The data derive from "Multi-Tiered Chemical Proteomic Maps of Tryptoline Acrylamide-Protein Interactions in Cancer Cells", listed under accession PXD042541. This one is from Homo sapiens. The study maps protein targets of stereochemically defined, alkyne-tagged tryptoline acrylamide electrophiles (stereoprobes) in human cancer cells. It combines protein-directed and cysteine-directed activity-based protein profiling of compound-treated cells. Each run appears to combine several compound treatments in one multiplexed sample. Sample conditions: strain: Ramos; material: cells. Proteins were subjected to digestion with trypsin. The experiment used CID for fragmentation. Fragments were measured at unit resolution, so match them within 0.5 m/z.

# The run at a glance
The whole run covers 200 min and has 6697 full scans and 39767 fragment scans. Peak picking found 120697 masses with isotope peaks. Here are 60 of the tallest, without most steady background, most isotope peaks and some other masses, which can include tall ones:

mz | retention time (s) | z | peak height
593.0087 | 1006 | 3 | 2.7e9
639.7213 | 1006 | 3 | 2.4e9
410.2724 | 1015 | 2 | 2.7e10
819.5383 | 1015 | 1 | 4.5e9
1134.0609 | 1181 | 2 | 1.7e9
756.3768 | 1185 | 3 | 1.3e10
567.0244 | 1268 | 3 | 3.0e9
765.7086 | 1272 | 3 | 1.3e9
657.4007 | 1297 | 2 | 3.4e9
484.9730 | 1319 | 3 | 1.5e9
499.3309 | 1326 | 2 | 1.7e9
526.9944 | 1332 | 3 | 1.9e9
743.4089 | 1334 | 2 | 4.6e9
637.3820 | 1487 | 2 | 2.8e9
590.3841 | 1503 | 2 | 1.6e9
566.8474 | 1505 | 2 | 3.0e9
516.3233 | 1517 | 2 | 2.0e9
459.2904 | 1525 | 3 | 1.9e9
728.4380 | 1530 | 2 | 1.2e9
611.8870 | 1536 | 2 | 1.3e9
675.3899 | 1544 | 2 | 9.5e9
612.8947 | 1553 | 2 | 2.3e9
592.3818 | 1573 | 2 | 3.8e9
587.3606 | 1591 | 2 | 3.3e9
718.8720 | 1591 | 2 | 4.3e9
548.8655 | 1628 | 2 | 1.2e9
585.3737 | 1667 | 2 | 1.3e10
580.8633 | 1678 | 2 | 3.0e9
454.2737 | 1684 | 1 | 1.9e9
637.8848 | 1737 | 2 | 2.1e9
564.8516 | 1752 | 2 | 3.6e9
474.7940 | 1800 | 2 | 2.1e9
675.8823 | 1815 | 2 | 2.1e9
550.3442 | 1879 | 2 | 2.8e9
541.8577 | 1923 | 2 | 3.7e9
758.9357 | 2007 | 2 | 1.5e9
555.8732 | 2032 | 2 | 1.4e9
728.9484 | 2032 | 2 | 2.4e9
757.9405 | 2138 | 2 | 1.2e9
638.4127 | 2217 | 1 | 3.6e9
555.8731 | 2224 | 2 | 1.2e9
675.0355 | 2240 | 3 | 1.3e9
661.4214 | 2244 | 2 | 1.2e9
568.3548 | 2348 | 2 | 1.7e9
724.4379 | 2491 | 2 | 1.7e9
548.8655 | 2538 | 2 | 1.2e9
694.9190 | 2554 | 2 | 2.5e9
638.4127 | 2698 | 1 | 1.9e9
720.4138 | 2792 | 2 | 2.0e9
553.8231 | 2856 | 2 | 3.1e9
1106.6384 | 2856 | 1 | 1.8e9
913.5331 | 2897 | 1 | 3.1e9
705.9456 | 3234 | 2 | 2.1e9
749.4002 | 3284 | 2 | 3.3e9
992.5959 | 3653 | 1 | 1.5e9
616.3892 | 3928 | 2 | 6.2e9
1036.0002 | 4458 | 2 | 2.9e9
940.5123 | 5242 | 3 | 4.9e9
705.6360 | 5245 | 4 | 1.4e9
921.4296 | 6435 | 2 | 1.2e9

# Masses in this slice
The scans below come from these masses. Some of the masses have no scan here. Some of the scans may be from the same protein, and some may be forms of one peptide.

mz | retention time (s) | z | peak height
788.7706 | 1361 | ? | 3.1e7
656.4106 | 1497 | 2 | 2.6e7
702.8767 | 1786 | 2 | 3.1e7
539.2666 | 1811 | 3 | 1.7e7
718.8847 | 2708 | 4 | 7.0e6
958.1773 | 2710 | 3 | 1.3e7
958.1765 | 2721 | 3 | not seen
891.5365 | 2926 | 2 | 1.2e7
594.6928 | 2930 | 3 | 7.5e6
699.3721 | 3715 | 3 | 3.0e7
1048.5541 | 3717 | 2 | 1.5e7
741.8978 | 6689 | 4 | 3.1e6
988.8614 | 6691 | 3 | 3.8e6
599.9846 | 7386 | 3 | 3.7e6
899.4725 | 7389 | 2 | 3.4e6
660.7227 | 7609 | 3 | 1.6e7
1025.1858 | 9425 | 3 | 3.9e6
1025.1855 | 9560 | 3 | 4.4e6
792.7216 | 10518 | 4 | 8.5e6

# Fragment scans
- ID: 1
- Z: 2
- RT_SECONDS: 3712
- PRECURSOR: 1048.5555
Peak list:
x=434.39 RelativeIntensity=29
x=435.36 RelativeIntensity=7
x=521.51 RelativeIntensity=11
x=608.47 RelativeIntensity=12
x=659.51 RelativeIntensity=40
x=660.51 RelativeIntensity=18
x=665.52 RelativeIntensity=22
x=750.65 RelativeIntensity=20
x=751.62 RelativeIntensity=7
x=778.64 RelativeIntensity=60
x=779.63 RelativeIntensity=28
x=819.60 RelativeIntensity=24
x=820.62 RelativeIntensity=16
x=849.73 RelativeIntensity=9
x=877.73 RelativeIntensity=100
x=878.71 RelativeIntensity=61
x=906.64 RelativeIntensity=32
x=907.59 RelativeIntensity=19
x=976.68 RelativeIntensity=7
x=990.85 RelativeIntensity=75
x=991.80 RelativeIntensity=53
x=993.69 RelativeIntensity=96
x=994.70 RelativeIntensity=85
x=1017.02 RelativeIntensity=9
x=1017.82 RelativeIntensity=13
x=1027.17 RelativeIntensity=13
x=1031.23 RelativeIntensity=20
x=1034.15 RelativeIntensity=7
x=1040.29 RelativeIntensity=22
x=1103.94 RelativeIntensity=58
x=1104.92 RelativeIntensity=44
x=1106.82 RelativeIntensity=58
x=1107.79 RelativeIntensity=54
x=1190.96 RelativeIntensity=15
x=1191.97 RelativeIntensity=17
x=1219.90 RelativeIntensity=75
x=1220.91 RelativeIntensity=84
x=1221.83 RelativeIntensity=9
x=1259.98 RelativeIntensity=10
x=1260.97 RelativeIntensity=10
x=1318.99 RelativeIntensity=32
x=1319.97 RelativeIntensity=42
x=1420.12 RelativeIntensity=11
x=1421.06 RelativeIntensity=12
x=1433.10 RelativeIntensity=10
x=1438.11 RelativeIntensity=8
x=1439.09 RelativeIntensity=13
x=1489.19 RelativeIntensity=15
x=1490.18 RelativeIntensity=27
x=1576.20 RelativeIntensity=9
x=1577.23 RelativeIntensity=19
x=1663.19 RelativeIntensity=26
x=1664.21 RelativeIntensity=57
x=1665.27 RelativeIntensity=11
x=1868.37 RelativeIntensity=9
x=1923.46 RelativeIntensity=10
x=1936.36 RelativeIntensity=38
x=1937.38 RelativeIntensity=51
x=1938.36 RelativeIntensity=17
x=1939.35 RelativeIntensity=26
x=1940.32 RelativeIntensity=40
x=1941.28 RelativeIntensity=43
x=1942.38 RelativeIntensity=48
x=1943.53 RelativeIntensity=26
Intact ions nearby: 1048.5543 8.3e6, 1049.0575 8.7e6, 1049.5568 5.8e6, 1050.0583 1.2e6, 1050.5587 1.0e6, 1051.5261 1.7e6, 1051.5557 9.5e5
Possible sequences: {"(+304.21)-ESSGLVLLSSC(+57.02)PQTASR": 0.99}
What each peak is:
434.39	y4 or b1
521.51	b2
608.47	b3
659.51	y6
660.51	y6 iso1
665.52	b4
750.65	a5
778.64	b5
779.63	b5 iso1
819.60	y7
820.62	y7 iso1
849.73	a6
877.73	b6
878.71	b6 iso1
906.64	y8
907.59	y8 iso1
976.68	y9-NH3
990.85	b7
991.80	b7 iso1
993.69	y9
1103.94	b8
1104.92	b8 iso1
1106.82	y10
1190.96	b9
1219.90	y11
1259.98	b10-H2O
1318.99	y12
1420.12	b11-H2O
1438.11	b11
1489.19	y14
1576.20	y15
1663.19	b13 or y16

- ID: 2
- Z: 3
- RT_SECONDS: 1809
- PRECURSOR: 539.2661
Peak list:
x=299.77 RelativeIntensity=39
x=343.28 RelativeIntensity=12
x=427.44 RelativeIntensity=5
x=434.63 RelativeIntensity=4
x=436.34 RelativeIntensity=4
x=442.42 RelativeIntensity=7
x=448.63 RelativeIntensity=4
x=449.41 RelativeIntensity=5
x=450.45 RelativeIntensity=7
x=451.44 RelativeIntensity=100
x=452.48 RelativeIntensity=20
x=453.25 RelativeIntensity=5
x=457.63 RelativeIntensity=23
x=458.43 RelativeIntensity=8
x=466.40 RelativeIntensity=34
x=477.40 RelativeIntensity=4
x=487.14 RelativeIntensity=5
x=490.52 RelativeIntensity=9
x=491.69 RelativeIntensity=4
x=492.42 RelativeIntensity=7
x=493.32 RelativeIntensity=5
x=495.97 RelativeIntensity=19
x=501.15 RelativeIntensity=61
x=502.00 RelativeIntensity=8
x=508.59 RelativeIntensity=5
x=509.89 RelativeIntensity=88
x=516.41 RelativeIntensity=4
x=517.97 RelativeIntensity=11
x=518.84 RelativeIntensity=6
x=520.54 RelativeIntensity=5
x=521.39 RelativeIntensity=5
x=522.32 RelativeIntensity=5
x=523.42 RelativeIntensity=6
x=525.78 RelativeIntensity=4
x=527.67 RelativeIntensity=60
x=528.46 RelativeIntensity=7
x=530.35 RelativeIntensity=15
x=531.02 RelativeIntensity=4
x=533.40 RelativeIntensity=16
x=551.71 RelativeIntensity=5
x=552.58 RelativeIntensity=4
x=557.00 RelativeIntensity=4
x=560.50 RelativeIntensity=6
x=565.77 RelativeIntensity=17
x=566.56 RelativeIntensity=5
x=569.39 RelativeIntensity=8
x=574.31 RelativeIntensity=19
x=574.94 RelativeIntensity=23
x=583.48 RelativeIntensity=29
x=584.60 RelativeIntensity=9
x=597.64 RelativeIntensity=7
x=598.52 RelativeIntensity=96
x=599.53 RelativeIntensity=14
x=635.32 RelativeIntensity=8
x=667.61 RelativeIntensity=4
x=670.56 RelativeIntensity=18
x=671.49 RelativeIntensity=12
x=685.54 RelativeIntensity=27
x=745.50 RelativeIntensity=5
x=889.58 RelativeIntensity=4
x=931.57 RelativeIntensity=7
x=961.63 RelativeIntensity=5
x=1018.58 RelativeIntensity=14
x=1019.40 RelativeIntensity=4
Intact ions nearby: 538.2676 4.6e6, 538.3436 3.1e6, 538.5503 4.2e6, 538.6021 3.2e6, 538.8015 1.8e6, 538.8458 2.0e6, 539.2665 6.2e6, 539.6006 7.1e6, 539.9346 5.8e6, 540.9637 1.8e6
Possible sequences: {"QSHDYNWSFK(+304.21)": 0.98}
What each peak is:
299.77	y2++
343.28	y3++
451.44	y1
452.48	y1 iso1
466.40	b7++
509.89	b8++
533.40	prec-H2O+++
574.31	b9-H2O++
583.48	b9++
598.52	y2
599.53	y2 iso1
667.61	y3-H2O
685.54	y3
745.50	b6
931.57	b7
1018.58	b8
1019.40	b8 iso1

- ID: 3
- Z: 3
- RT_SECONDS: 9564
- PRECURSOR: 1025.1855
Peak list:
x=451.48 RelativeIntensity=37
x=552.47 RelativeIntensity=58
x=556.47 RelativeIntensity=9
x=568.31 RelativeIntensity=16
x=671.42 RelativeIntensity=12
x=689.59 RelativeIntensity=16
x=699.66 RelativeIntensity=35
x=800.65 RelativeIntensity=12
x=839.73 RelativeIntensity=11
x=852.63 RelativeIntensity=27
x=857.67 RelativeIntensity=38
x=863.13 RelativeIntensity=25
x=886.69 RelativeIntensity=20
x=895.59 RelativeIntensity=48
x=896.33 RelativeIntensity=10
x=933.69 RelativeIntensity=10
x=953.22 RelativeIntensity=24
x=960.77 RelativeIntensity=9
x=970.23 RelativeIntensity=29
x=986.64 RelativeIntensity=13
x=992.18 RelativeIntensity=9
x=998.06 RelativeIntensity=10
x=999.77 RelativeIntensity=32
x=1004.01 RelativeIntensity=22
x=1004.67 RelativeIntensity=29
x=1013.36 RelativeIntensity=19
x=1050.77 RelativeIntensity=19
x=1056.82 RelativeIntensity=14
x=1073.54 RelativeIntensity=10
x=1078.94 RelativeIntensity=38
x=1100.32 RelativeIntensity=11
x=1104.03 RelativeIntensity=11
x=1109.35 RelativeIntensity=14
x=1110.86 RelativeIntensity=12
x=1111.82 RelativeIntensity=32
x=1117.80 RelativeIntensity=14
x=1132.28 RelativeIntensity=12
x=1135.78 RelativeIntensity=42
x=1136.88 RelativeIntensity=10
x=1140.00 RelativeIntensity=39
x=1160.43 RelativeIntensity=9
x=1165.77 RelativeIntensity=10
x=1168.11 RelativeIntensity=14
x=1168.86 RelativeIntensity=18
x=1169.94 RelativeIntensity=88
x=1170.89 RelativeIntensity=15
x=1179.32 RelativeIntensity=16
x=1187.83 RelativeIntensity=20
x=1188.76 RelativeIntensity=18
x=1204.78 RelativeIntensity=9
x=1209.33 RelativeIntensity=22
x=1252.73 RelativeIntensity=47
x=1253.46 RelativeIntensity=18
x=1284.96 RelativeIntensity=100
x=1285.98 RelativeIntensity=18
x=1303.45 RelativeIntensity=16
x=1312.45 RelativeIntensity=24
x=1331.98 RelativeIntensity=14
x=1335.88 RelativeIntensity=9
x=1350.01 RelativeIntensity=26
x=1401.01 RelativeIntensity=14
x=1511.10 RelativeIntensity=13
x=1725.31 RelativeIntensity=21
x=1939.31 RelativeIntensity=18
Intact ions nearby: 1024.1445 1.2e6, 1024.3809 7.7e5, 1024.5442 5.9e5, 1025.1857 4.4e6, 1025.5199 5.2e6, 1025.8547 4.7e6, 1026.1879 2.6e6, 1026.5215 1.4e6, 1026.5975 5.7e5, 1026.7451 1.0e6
Possible sequences: {"(+304.21)-GVVEYFGLDPEDVDVMM(+15.99)GTFTK(+304.21)": 0.98}
What each peak is:
451.48	y1
552.47	y2
689.59	b4
699.66	y3
800.65	y4
839.73	y5-H2O
852.63	b5
857.67	y5
863.13	b13++
886.69	y13-H2O++
895.59	y13++
953.22	y14++
970.23	b15++
986.64	y6-H2O
999.77	b6
1004.67	y6
1056.82	b7
1100.32	b17-H2O++
1109.35	b17++
1111.82	y17++
1117.80	y7-H2O
1135.78	y7
1136.88	y7 iso1
1169.94	b8
1170.89	b8 iso1
1179.32	b19-H2O++
1252.73	b20-H2O++
1284.96	b9
1285.98	b9 iso1
1303.45	b21-H2O++
1312.45	b21++
1350.01	y9
1511.10	b11
1939.31	b15

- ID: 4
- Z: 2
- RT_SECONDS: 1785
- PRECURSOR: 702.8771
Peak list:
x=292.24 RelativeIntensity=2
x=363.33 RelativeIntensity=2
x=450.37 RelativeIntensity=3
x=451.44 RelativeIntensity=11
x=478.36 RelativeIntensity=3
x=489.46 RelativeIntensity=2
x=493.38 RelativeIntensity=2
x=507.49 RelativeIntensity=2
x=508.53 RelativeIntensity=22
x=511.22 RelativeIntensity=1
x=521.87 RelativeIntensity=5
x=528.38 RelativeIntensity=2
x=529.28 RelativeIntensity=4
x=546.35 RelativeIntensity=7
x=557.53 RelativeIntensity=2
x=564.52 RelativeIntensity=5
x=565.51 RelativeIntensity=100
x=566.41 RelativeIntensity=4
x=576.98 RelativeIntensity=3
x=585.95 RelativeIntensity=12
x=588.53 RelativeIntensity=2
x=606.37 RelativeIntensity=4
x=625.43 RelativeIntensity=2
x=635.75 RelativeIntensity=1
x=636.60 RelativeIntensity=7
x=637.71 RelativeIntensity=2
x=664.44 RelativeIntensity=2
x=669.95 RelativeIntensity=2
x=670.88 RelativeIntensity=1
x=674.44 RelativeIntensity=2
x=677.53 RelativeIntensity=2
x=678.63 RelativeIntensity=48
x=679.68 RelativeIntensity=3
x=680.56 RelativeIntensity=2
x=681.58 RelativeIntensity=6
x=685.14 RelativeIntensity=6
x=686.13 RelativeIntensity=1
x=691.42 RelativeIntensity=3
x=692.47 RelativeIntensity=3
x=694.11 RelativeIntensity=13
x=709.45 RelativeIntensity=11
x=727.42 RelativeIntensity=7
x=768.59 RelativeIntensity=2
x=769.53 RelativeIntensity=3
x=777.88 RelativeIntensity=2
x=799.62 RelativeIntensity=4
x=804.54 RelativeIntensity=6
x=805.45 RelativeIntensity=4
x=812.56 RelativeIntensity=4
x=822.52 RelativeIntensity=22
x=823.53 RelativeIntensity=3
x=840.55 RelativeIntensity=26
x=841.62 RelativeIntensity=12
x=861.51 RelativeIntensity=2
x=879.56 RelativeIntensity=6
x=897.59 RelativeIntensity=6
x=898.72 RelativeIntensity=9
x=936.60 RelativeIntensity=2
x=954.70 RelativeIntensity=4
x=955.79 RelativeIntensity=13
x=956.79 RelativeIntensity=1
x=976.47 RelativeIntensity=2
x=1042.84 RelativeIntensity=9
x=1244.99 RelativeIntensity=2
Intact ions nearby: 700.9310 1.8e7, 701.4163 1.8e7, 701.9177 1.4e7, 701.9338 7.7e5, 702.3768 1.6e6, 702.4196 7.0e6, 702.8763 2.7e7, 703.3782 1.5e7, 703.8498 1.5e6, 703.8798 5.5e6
Possible sequences: {"SFGASGGYIGGK(+304.21)": 0.99}
What each peak is:
292.24	b3
363.33	b4
450.37	b5
451.44	y1
508.53	y2
546.35	b7-H2O
564.52	b7
565.51	y3
566.41	y3 iso1
585.95	y10++
678.63	y4
679.68	y4 iso1
694.11	prec-H2O++
709.45	b8-H2O
727.42	b8
812.56	a9
822.52	b9-H2O
823.53	b9-H2O iso1
840.55	b9
879.56	b10-H2O
897.59	b10
898.72	y6
936.60	b11-H2O
954.70	b11
955.79	y7
956.79	y7 iso1
1042.84	y8

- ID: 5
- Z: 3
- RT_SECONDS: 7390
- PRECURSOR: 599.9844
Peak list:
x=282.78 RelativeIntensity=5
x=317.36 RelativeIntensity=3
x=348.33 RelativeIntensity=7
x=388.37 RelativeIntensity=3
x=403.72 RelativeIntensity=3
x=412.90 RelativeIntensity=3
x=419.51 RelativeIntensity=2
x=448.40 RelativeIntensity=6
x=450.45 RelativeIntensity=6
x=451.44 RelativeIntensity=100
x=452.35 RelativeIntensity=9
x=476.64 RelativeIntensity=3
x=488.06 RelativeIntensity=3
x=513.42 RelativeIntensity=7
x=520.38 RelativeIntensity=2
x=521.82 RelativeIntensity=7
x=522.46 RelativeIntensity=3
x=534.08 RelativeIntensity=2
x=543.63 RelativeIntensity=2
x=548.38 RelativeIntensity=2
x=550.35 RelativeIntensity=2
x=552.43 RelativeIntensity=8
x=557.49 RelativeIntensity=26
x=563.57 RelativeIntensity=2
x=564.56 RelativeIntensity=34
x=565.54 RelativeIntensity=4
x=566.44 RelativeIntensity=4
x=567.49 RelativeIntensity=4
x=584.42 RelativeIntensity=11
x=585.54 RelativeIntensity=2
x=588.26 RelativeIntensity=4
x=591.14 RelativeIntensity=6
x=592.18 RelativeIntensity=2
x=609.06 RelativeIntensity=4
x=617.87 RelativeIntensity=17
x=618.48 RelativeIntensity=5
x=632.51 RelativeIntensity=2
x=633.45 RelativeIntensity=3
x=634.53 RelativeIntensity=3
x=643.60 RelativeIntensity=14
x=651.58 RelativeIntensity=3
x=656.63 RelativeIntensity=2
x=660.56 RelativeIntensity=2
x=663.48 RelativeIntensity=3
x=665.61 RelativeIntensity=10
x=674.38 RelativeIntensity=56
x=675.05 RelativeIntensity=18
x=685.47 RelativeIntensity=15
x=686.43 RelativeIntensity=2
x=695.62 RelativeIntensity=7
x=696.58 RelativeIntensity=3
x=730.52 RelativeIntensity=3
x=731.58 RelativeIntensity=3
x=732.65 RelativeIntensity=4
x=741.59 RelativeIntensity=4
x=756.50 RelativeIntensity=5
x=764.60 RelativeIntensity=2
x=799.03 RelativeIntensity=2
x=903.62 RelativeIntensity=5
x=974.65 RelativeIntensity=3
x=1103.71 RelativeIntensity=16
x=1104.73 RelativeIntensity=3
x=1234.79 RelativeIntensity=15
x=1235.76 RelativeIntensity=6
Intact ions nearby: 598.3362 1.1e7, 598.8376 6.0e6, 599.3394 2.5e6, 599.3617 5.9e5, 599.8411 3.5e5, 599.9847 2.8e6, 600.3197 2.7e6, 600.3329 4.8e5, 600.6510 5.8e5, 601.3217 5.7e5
Possible sequences: {"SNDPVATAFAEMLK(+304.21)": 0.99}
What each peak is:
317.36	b3
348.33	y3++
412.90	y4++
448.40	y5++
451.44	y1
488.06	b10++
513.42	b5
552.43	b11++
557.49	y7++
564.56	y2
565.54	y2 iso1
584.42	b6
585.54	b6 iso1
617.87	b12++
643.60	y9++
665.61	b13-H2O++
674.38	b13++
685.47	b7
686.43	b7 iso1
695.62	y3
696.58	y3 iso1
741.59	y11++
756.50	b8
799.03	y12++
903.62	b9
974.65	b10
1103.71	b11
1104.73	b11 iso1
1234.79	b12
1235.76	b12 iso1

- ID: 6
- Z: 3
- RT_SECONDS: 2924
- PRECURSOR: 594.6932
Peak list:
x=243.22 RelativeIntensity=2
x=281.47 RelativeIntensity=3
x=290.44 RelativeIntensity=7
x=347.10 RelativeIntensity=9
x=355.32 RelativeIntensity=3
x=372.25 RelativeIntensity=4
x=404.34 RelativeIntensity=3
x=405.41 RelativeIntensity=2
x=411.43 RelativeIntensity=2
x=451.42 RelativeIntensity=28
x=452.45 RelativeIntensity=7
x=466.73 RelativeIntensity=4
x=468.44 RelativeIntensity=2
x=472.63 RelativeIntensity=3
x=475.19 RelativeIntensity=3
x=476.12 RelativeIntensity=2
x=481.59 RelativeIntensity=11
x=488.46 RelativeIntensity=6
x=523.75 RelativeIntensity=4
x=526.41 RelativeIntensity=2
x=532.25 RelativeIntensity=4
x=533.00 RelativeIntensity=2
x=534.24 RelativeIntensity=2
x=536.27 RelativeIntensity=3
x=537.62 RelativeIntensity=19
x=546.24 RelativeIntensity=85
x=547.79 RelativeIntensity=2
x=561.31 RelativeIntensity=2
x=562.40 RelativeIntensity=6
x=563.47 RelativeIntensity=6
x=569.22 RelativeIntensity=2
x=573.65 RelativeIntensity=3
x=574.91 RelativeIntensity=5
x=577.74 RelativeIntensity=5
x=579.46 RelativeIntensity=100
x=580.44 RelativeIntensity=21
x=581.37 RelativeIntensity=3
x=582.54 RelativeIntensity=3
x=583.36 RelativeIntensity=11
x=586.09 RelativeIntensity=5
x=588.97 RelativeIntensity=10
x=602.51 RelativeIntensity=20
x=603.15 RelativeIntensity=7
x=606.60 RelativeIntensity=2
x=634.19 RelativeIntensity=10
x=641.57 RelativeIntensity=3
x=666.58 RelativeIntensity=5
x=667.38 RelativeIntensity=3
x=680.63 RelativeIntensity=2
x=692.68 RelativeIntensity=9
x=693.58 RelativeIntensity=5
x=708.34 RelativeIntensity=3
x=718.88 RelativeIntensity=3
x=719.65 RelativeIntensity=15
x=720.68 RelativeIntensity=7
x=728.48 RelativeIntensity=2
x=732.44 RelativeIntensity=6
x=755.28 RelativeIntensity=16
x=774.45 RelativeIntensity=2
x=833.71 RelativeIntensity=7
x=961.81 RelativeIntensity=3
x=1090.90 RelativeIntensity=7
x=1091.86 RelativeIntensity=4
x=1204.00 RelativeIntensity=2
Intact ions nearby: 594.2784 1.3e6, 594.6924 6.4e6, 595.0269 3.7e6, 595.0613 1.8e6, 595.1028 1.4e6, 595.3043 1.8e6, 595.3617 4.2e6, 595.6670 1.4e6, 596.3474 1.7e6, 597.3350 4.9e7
Possible sequences: {"(+304.21)-VTTINQEIQK(+304.21)": 0.99}
What each peak is:
347.10	y3++
404.34	b1
451.42	y1
452.45	y1 iso1
481.59	b6++
546.24	b7++
579.46	y2
580.44	y2 iso1
602.51	b8++
606.60	b3
666.58	b9++
692.68	y3
693.58	y3 iso1
719.65	b4
720.68	b4 iso1
833.71	b5
961.81	b6
1090.90	b7
1091.86	b7 iso1
1204.00	b8

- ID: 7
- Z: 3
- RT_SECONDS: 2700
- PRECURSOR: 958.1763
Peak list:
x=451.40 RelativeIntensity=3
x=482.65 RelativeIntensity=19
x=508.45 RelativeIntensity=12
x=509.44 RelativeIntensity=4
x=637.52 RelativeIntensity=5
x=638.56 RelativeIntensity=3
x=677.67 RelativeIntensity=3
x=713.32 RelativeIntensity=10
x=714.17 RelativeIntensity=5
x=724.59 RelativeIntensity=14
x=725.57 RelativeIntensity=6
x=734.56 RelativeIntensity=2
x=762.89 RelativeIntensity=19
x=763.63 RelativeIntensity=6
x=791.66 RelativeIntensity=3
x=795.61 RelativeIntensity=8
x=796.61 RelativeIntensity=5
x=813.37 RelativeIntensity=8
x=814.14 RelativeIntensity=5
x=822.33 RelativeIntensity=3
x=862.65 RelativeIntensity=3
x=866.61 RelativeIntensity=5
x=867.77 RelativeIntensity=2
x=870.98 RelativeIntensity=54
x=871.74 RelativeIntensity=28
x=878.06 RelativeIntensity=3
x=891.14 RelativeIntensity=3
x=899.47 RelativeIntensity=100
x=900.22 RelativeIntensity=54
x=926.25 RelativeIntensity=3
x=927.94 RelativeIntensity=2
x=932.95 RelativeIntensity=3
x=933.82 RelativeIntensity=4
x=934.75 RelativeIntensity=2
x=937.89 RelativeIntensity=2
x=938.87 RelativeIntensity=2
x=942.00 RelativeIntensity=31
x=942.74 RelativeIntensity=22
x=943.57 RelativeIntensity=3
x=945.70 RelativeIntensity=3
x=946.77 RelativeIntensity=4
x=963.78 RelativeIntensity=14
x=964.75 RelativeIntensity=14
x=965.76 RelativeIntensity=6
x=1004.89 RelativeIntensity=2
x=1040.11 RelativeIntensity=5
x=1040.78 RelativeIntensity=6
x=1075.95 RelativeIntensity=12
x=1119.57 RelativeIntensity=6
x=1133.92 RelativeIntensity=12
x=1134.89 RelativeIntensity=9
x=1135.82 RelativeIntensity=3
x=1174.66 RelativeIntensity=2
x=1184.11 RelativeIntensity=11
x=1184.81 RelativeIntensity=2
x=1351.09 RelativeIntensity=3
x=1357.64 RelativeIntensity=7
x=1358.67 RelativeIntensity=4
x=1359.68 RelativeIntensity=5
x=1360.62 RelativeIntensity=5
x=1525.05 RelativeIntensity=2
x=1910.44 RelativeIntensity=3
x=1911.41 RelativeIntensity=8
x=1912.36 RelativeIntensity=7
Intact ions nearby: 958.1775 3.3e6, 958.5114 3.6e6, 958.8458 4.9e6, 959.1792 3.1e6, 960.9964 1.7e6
Possible sequences: {"(+304.21)-AQRPTATYC(+57.02)AVTDGIPAASEGK(+304.21)": 0.99}
What each peak is:
451.40	y1
482.65	y7++
508.45	y2
509.44	y2 iso1
637.52	y3
638.56	y3 iso1
677.67	b9++
713.32	b10++
724.59	y4
725.57	y4 iso1
762.89	b11++
795.61	y5
796.61	y5 iso1
866.61	y6
867.77	y6 iso1
945.70	y7-H2O
963.78	y7
1133.92	y9
1134.89	y9 iso1

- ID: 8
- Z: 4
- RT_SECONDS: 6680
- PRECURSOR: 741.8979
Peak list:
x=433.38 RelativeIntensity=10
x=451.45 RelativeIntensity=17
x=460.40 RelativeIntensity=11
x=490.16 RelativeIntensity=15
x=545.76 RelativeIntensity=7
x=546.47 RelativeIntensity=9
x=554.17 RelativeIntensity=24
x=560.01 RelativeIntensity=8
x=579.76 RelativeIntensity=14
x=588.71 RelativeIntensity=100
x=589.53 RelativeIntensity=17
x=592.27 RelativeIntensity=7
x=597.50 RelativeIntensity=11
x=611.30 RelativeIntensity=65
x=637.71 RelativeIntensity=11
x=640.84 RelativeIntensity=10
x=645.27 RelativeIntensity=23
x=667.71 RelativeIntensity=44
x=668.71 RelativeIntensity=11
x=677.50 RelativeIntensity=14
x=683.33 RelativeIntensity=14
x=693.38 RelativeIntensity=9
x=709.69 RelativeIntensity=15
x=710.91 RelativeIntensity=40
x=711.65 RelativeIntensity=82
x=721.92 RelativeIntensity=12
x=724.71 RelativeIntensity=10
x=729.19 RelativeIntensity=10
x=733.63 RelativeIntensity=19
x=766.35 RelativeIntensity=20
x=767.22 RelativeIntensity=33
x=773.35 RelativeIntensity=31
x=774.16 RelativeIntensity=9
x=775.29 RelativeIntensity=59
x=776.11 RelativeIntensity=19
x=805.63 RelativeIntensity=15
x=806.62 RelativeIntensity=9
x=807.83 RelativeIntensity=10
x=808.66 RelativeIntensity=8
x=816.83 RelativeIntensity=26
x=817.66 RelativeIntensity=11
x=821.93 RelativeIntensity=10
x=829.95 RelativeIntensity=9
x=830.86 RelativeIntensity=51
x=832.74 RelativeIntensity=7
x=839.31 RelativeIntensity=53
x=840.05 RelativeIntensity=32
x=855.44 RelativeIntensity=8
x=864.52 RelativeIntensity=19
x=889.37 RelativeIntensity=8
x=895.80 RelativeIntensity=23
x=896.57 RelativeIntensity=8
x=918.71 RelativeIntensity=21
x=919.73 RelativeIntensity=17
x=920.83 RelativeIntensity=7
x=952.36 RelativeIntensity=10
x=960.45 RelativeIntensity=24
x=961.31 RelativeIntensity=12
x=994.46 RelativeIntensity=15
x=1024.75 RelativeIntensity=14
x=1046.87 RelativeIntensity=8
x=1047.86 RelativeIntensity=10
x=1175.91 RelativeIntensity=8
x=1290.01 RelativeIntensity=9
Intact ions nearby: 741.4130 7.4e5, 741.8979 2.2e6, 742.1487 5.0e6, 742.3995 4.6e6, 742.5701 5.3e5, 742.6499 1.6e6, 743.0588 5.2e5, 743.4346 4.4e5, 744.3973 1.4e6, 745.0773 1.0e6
Possible sequences: {"(+304.21)-QLSDGIQELQQSLNQDFHQK(+304.21)": 0.99}
What each peak is:
433.38	b1 or y1-H2O
451.45	y1
546.47	b2
597.50	y12+++
667.71	y8++
683.33	y14+++
710.91	y9++
773.35	b11++
775.29	y10++
805.63	b5
806.62	b5 iso1
816.83	b12++
839.31	y11++
895.80	y12++
918.71	b6
960.45	y13++ or y5-H2O

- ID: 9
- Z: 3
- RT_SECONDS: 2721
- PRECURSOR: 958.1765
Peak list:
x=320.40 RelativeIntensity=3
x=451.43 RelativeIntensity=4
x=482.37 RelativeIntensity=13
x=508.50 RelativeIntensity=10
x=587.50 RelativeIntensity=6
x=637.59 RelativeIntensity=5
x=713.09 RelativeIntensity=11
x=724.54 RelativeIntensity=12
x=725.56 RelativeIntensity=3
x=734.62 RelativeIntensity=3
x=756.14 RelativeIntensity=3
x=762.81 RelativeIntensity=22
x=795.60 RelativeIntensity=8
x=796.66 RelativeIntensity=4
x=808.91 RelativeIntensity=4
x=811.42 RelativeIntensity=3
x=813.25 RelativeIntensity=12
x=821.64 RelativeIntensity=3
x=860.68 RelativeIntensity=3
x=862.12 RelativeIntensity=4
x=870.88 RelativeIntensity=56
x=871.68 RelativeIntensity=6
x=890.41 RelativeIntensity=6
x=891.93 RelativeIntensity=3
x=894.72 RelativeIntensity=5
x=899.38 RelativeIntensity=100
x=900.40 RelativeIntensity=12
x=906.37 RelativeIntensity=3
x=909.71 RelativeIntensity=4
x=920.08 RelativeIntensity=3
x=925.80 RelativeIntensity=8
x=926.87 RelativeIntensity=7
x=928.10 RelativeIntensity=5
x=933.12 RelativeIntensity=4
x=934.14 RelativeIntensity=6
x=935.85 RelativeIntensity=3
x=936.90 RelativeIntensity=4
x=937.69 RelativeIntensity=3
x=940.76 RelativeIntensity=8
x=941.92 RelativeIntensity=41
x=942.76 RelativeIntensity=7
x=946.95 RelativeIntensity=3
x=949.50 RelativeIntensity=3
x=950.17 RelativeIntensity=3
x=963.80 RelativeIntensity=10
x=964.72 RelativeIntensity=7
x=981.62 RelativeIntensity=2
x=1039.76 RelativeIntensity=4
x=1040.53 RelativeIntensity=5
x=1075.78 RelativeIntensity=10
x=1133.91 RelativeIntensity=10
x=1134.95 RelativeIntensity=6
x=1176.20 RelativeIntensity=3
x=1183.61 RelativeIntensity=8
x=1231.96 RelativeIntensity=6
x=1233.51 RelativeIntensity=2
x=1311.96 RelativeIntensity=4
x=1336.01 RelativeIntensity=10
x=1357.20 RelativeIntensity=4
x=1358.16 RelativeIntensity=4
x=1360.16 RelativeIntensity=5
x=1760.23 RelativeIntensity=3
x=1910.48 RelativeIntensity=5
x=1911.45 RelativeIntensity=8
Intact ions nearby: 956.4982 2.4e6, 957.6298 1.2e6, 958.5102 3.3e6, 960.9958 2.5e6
The same precursor as scan 7 and at about the same time. Recurring here: that scan's b11++, y1, y2, y3, y4, y5, y7++ and y9.
Possible sequences: {"(+304.21)-AQRPTATYC(+57.02)AVTDGIPAASEGK(+304.21)": 0.99}
What each peak is:
451.43	y1
482.37	y7++
508.50	y2
637.59	y3
713.09	b10++
724.54	y4
725.56	y4 iso1
762.81	b11++
795.60	y5
796.66	y5 iso1
813.25	b12++
870.88	b13++
899.38	b14++
963.80	y7 or y16-H2O++
1039.76	b17++
1133.91	y9
1134.95	y9 iso1
1176.20	y20-H2O++

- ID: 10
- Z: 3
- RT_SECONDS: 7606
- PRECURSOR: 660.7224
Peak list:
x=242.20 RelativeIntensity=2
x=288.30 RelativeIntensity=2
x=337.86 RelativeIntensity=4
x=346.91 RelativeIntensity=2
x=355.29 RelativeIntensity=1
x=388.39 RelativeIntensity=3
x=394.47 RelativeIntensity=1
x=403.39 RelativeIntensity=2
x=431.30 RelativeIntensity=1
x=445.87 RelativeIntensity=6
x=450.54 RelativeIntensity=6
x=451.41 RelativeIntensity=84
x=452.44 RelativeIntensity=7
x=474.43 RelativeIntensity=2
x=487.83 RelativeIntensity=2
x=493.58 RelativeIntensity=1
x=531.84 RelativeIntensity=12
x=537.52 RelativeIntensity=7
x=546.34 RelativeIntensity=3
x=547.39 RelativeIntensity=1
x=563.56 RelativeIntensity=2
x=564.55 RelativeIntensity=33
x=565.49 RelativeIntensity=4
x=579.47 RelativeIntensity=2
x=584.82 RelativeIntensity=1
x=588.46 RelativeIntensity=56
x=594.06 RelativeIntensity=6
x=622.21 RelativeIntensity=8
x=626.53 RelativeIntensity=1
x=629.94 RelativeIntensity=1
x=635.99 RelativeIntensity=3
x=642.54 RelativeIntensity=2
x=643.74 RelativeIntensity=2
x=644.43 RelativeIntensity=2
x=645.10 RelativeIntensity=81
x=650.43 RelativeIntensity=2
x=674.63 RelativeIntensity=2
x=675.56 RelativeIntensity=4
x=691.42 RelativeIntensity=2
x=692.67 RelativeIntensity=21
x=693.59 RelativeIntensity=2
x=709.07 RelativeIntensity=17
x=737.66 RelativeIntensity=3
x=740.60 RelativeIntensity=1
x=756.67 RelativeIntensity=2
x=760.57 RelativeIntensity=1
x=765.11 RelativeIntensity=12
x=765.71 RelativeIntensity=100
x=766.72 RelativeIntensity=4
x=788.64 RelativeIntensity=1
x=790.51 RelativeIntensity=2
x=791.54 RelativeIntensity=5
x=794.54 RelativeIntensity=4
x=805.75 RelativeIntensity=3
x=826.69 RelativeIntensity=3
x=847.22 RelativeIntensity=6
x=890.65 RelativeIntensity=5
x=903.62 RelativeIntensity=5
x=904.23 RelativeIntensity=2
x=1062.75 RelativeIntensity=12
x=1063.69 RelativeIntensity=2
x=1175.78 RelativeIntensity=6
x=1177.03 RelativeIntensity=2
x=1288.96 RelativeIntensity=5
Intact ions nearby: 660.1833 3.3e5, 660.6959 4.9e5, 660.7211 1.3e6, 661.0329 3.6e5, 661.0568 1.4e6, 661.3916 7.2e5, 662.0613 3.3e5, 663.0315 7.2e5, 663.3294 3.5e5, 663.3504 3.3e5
Possible sequences: {"(+304.21)-EIDEVGDLLQLK(+304.21)": 0.99}
What each peak is:
346.91	y3++
403.39	y4++
451.41	y1
452.44	y1 iso1
531.84	b7++
564.55	y2
565.49	y2 iso1
579.47	b8-H2O++
588.46	b8++
635.99	b9-H2O++
645.10	b9++
675.56	y3-NH3
692.67	y3
693.59	y3 iso1
756.67	b11-H2O++
765.11	y11-H2O++
765.71	b11++
791.54	b4
805.75	y4
890.65	b5
1062.75	b7
1063.69	b7 iso1
1175.78	b8
1288.96	b9

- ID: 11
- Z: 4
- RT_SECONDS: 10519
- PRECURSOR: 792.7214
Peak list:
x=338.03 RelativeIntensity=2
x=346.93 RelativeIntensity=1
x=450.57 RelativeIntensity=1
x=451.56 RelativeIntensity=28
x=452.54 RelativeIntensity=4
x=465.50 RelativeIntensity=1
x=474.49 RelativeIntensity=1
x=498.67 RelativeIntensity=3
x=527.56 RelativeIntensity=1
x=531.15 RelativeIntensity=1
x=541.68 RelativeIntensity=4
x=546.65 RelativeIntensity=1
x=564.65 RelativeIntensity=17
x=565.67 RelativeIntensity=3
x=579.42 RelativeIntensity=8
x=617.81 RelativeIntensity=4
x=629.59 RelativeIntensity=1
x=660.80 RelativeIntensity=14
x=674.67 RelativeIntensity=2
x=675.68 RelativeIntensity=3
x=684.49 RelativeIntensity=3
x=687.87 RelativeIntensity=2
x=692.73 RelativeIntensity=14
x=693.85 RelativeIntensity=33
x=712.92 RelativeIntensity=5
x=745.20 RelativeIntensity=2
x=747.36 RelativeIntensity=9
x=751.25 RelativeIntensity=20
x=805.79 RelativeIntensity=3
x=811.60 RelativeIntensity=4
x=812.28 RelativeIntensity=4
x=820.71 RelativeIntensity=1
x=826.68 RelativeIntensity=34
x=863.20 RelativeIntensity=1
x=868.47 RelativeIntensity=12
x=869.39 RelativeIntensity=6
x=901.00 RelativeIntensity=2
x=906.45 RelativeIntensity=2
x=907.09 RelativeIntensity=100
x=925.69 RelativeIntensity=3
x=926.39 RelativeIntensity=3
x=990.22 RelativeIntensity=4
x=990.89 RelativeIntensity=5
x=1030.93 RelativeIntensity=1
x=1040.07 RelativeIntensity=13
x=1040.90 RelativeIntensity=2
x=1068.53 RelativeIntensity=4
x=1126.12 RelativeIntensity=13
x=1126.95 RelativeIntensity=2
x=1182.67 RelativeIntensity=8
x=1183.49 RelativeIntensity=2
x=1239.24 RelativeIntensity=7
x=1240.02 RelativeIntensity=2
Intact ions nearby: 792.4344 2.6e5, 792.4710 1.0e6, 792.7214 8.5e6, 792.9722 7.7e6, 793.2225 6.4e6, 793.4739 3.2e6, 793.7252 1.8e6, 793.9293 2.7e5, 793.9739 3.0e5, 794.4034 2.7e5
Against scan 10, this peptide measures about 1187.71 Da heavier. The peaks in common include scan 10's y1, y2, y3 and y4. Shifted by that mass, divided by the ion's charge: scan 10's b7++ to 1126.12 (b15++ here).
Possible sequences: {"(+304.21)-EILDTALK(+304.21)EIDEVGDLLQLK(+304.21)": 0.99}
What each peak is:
451.56	y1
452.54	y1 iso1
564.65	y2
565.67	y2 iso1
660.80	b3
674.67	y3-H2O
675.68	y3-NH3
692.73	y3
747.36	b8++
805.79	y4
811.60	b9++
868.47	b10++
925.69	b11++
990.22	b12++
1040.07	b13++
1068.53	b14++
1126.12	b15++

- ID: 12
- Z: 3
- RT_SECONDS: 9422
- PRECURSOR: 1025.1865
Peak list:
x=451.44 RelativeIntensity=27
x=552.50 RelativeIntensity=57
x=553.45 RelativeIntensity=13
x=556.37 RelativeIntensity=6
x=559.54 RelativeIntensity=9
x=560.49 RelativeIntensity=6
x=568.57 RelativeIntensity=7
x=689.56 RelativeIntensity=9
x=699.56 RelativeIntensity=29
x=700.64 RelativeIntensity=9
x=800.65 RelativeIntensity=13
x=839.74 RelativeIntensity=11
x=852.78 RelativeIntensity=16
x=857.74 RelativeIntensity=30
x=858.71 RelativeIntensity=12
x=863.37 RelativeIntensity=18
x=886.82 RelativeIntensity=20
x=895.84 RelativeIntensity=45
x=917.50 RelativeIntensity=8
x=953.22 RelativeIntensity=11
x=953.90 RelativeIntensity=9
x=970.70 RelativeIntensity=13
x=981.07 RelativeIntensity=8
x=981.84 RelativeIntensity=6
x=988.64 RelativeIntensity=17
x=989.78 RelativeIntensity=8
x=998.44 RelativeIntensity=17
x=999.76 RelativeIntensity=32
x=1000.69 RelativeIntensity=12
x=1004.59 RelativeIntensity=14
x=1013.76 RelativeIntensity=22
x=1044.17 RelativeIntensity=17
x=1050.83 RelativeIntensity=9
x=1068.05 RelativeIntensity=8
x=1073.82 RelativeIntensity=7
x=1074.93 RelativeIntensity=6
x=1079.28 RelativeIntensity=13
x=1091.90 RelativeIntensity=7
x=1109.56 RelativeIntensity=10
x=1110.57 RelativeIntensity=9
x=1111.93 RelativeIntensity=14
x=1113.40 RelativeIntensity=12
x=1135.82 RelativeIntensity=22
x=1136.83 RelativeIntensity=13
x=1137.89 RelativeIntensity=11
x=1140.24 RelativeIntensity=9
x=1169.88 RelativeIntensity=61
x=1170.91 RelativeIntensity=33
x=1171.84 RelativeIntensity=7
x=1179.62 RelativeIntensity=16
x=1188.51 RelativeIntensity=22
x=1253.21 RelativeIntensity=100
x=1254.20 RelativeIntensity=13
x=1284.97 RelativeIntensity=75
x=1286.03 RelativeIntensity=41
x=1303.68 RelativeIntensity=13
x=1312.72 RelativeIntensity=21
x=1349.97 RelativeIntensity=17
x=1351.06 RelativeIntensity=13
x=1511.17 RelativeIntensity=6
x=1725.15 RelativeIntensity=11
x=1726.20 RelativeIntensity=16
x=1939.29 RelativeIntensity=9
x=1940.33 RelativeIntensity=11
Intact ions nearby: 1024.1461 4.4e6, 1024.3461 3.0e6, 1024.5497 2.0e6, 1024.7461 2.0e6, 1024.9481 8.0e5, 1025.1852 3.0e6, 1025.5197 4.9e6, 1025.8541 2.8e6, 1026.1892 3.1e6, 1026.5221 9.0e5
Same precursor as scan 3, but 2 min earlier. A modification may sit on another residue here, which would move the fragments between the two sites. The peaks in common include that scan's y3, y4, y5, y7, y9, y13++, y14++ and y17++.
Possible sequences: {"(+304.21)-GVVEYFGLDPEDVDVM(+15.99)MGTFTK(+304.21)": 0.55, "(+304.21)-GVVEYFGLDPEDVDVMM(+15.99)GTFTK(+304.21)": 0.45}
The doubt is over which residue is modified.
What each peak is for the leading candidate:
451.44	y1
552.50	y2
553.45	y2 iso1
568.57	y7++
689.56	b4
699.56	y3
700.64	y3 iso1
800.65	y4
839.74	y5-H2O
852.78	b5
857.74	y5
858.71	y5 iso1
863.37	b13++
886.82	y13-H2O++
895.84	y13++
953.22	y14++
988.64	y6
989.78	y6 iso1
999.76	b6
1000.69	b6 iso1
1111.93	y17++
1135.82	y7
1136.83	y7 iso1
1169.88	b8
1170.91	b8 iso1
1188.51	b19++
1284.97	b9
1286.03	b9 iso1
1349.97	y9
1351.06	y9 iso1
1511.17	b11
1725.15	b13
1939.29	b15
1940.33	b15 iso1

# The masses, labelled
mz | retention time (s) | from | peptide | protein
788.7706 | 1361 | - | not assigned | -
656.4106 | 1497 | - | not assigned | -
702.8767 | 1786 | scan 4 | SFGASGGYIGGK(+304.21) | SPTLC2
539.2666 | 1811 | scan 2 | QSHDYNWSFK(+304.21) | SPTLC2
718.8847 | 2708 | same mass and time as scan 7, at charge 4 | (+304.21)-AQRPTATYC(+57.02)AVTDGIPAASEGK(+304.21) | RPUSD3
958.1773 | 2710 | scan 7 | (+304.21)-AQRPTATYC(+57.02)AVTDGIPAASEGK(+304.21) | RPUSD3
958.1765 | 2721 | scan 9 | (+304.21)-AQRPTATYC(+57.02)AVTDGIPAASEGK(+304.21) | RPUSD3
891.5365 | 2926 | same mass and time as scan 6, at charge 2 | (+304.21)-VTTINQEIQK(+304.21) | NUF2
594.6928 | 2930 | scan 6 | (+304.21)-VTTINQEIQK(+304.21) | NUF2
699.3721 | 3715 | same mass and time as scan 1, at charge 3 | (+304.21)-ESSGLVLLSSC(+57.02)PQTASR | RPUSD3
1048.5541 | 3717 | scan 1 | (+304.21)-ESSGLVLLSSC(+57.02)PQTASR | RPUSD3
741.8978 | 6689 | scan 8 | (+304.21)-QLSDGIQELQQSLNQDFHQK(+304.21) | NUF2
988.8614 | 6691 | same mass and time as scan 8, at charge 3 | (+304.21)-QLSDGIQELQQSLNQDFHQK(+304.21) | NUF2
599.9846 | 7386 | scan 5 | SNDPVATAFAEMLK(+304.21) | TMOD3
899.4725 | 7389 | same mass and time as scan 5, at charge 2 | SNDPVATAFAEMLK(+304.21) | TMOD3
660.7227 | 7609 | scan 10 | (+304.21)-EIDEVGDLLQLK(+304.21) | SPTLC2
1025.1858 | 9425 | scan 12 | (+304.21)-GVVEYFGLDPEDVDVM(+15.99)MGTFTK(+304.21) (site uncertain) | SPTLC2
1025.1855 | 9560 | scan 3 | (+304.21)-GVVEYFGLDPEDVDVMM(+15.99)GTFTK(+304.21) | SPTLC2
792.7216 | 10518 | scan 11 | (+304.21)-EILDTALK(+304.21)EIDEVGDLLQLK(+304.21) | SPTLC2

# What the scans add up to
- Scans 1, 7 and 9: 2 peptides of Mitochondrial mRNA pseudouridine synthase RPUSD3 (RPUSD3, Q6P087). These scans cover residues 137-153 and 164-185 of its 351 residues.
- Scans 2, 3, 4, 10, 11 and 12: 5 peptides of Serine palmitoyltransferase 2 (SPTLC2, O15270). These scans cover residues 152-161, 358-391 and 519-538 of its 562 residues.
- Scans 6 and 8: 2 peptides of Kinetochore protein Nuf2 (NUF2, Q9BZD4). These scans cover residues 182-201 and 391-400 of its 464 residues.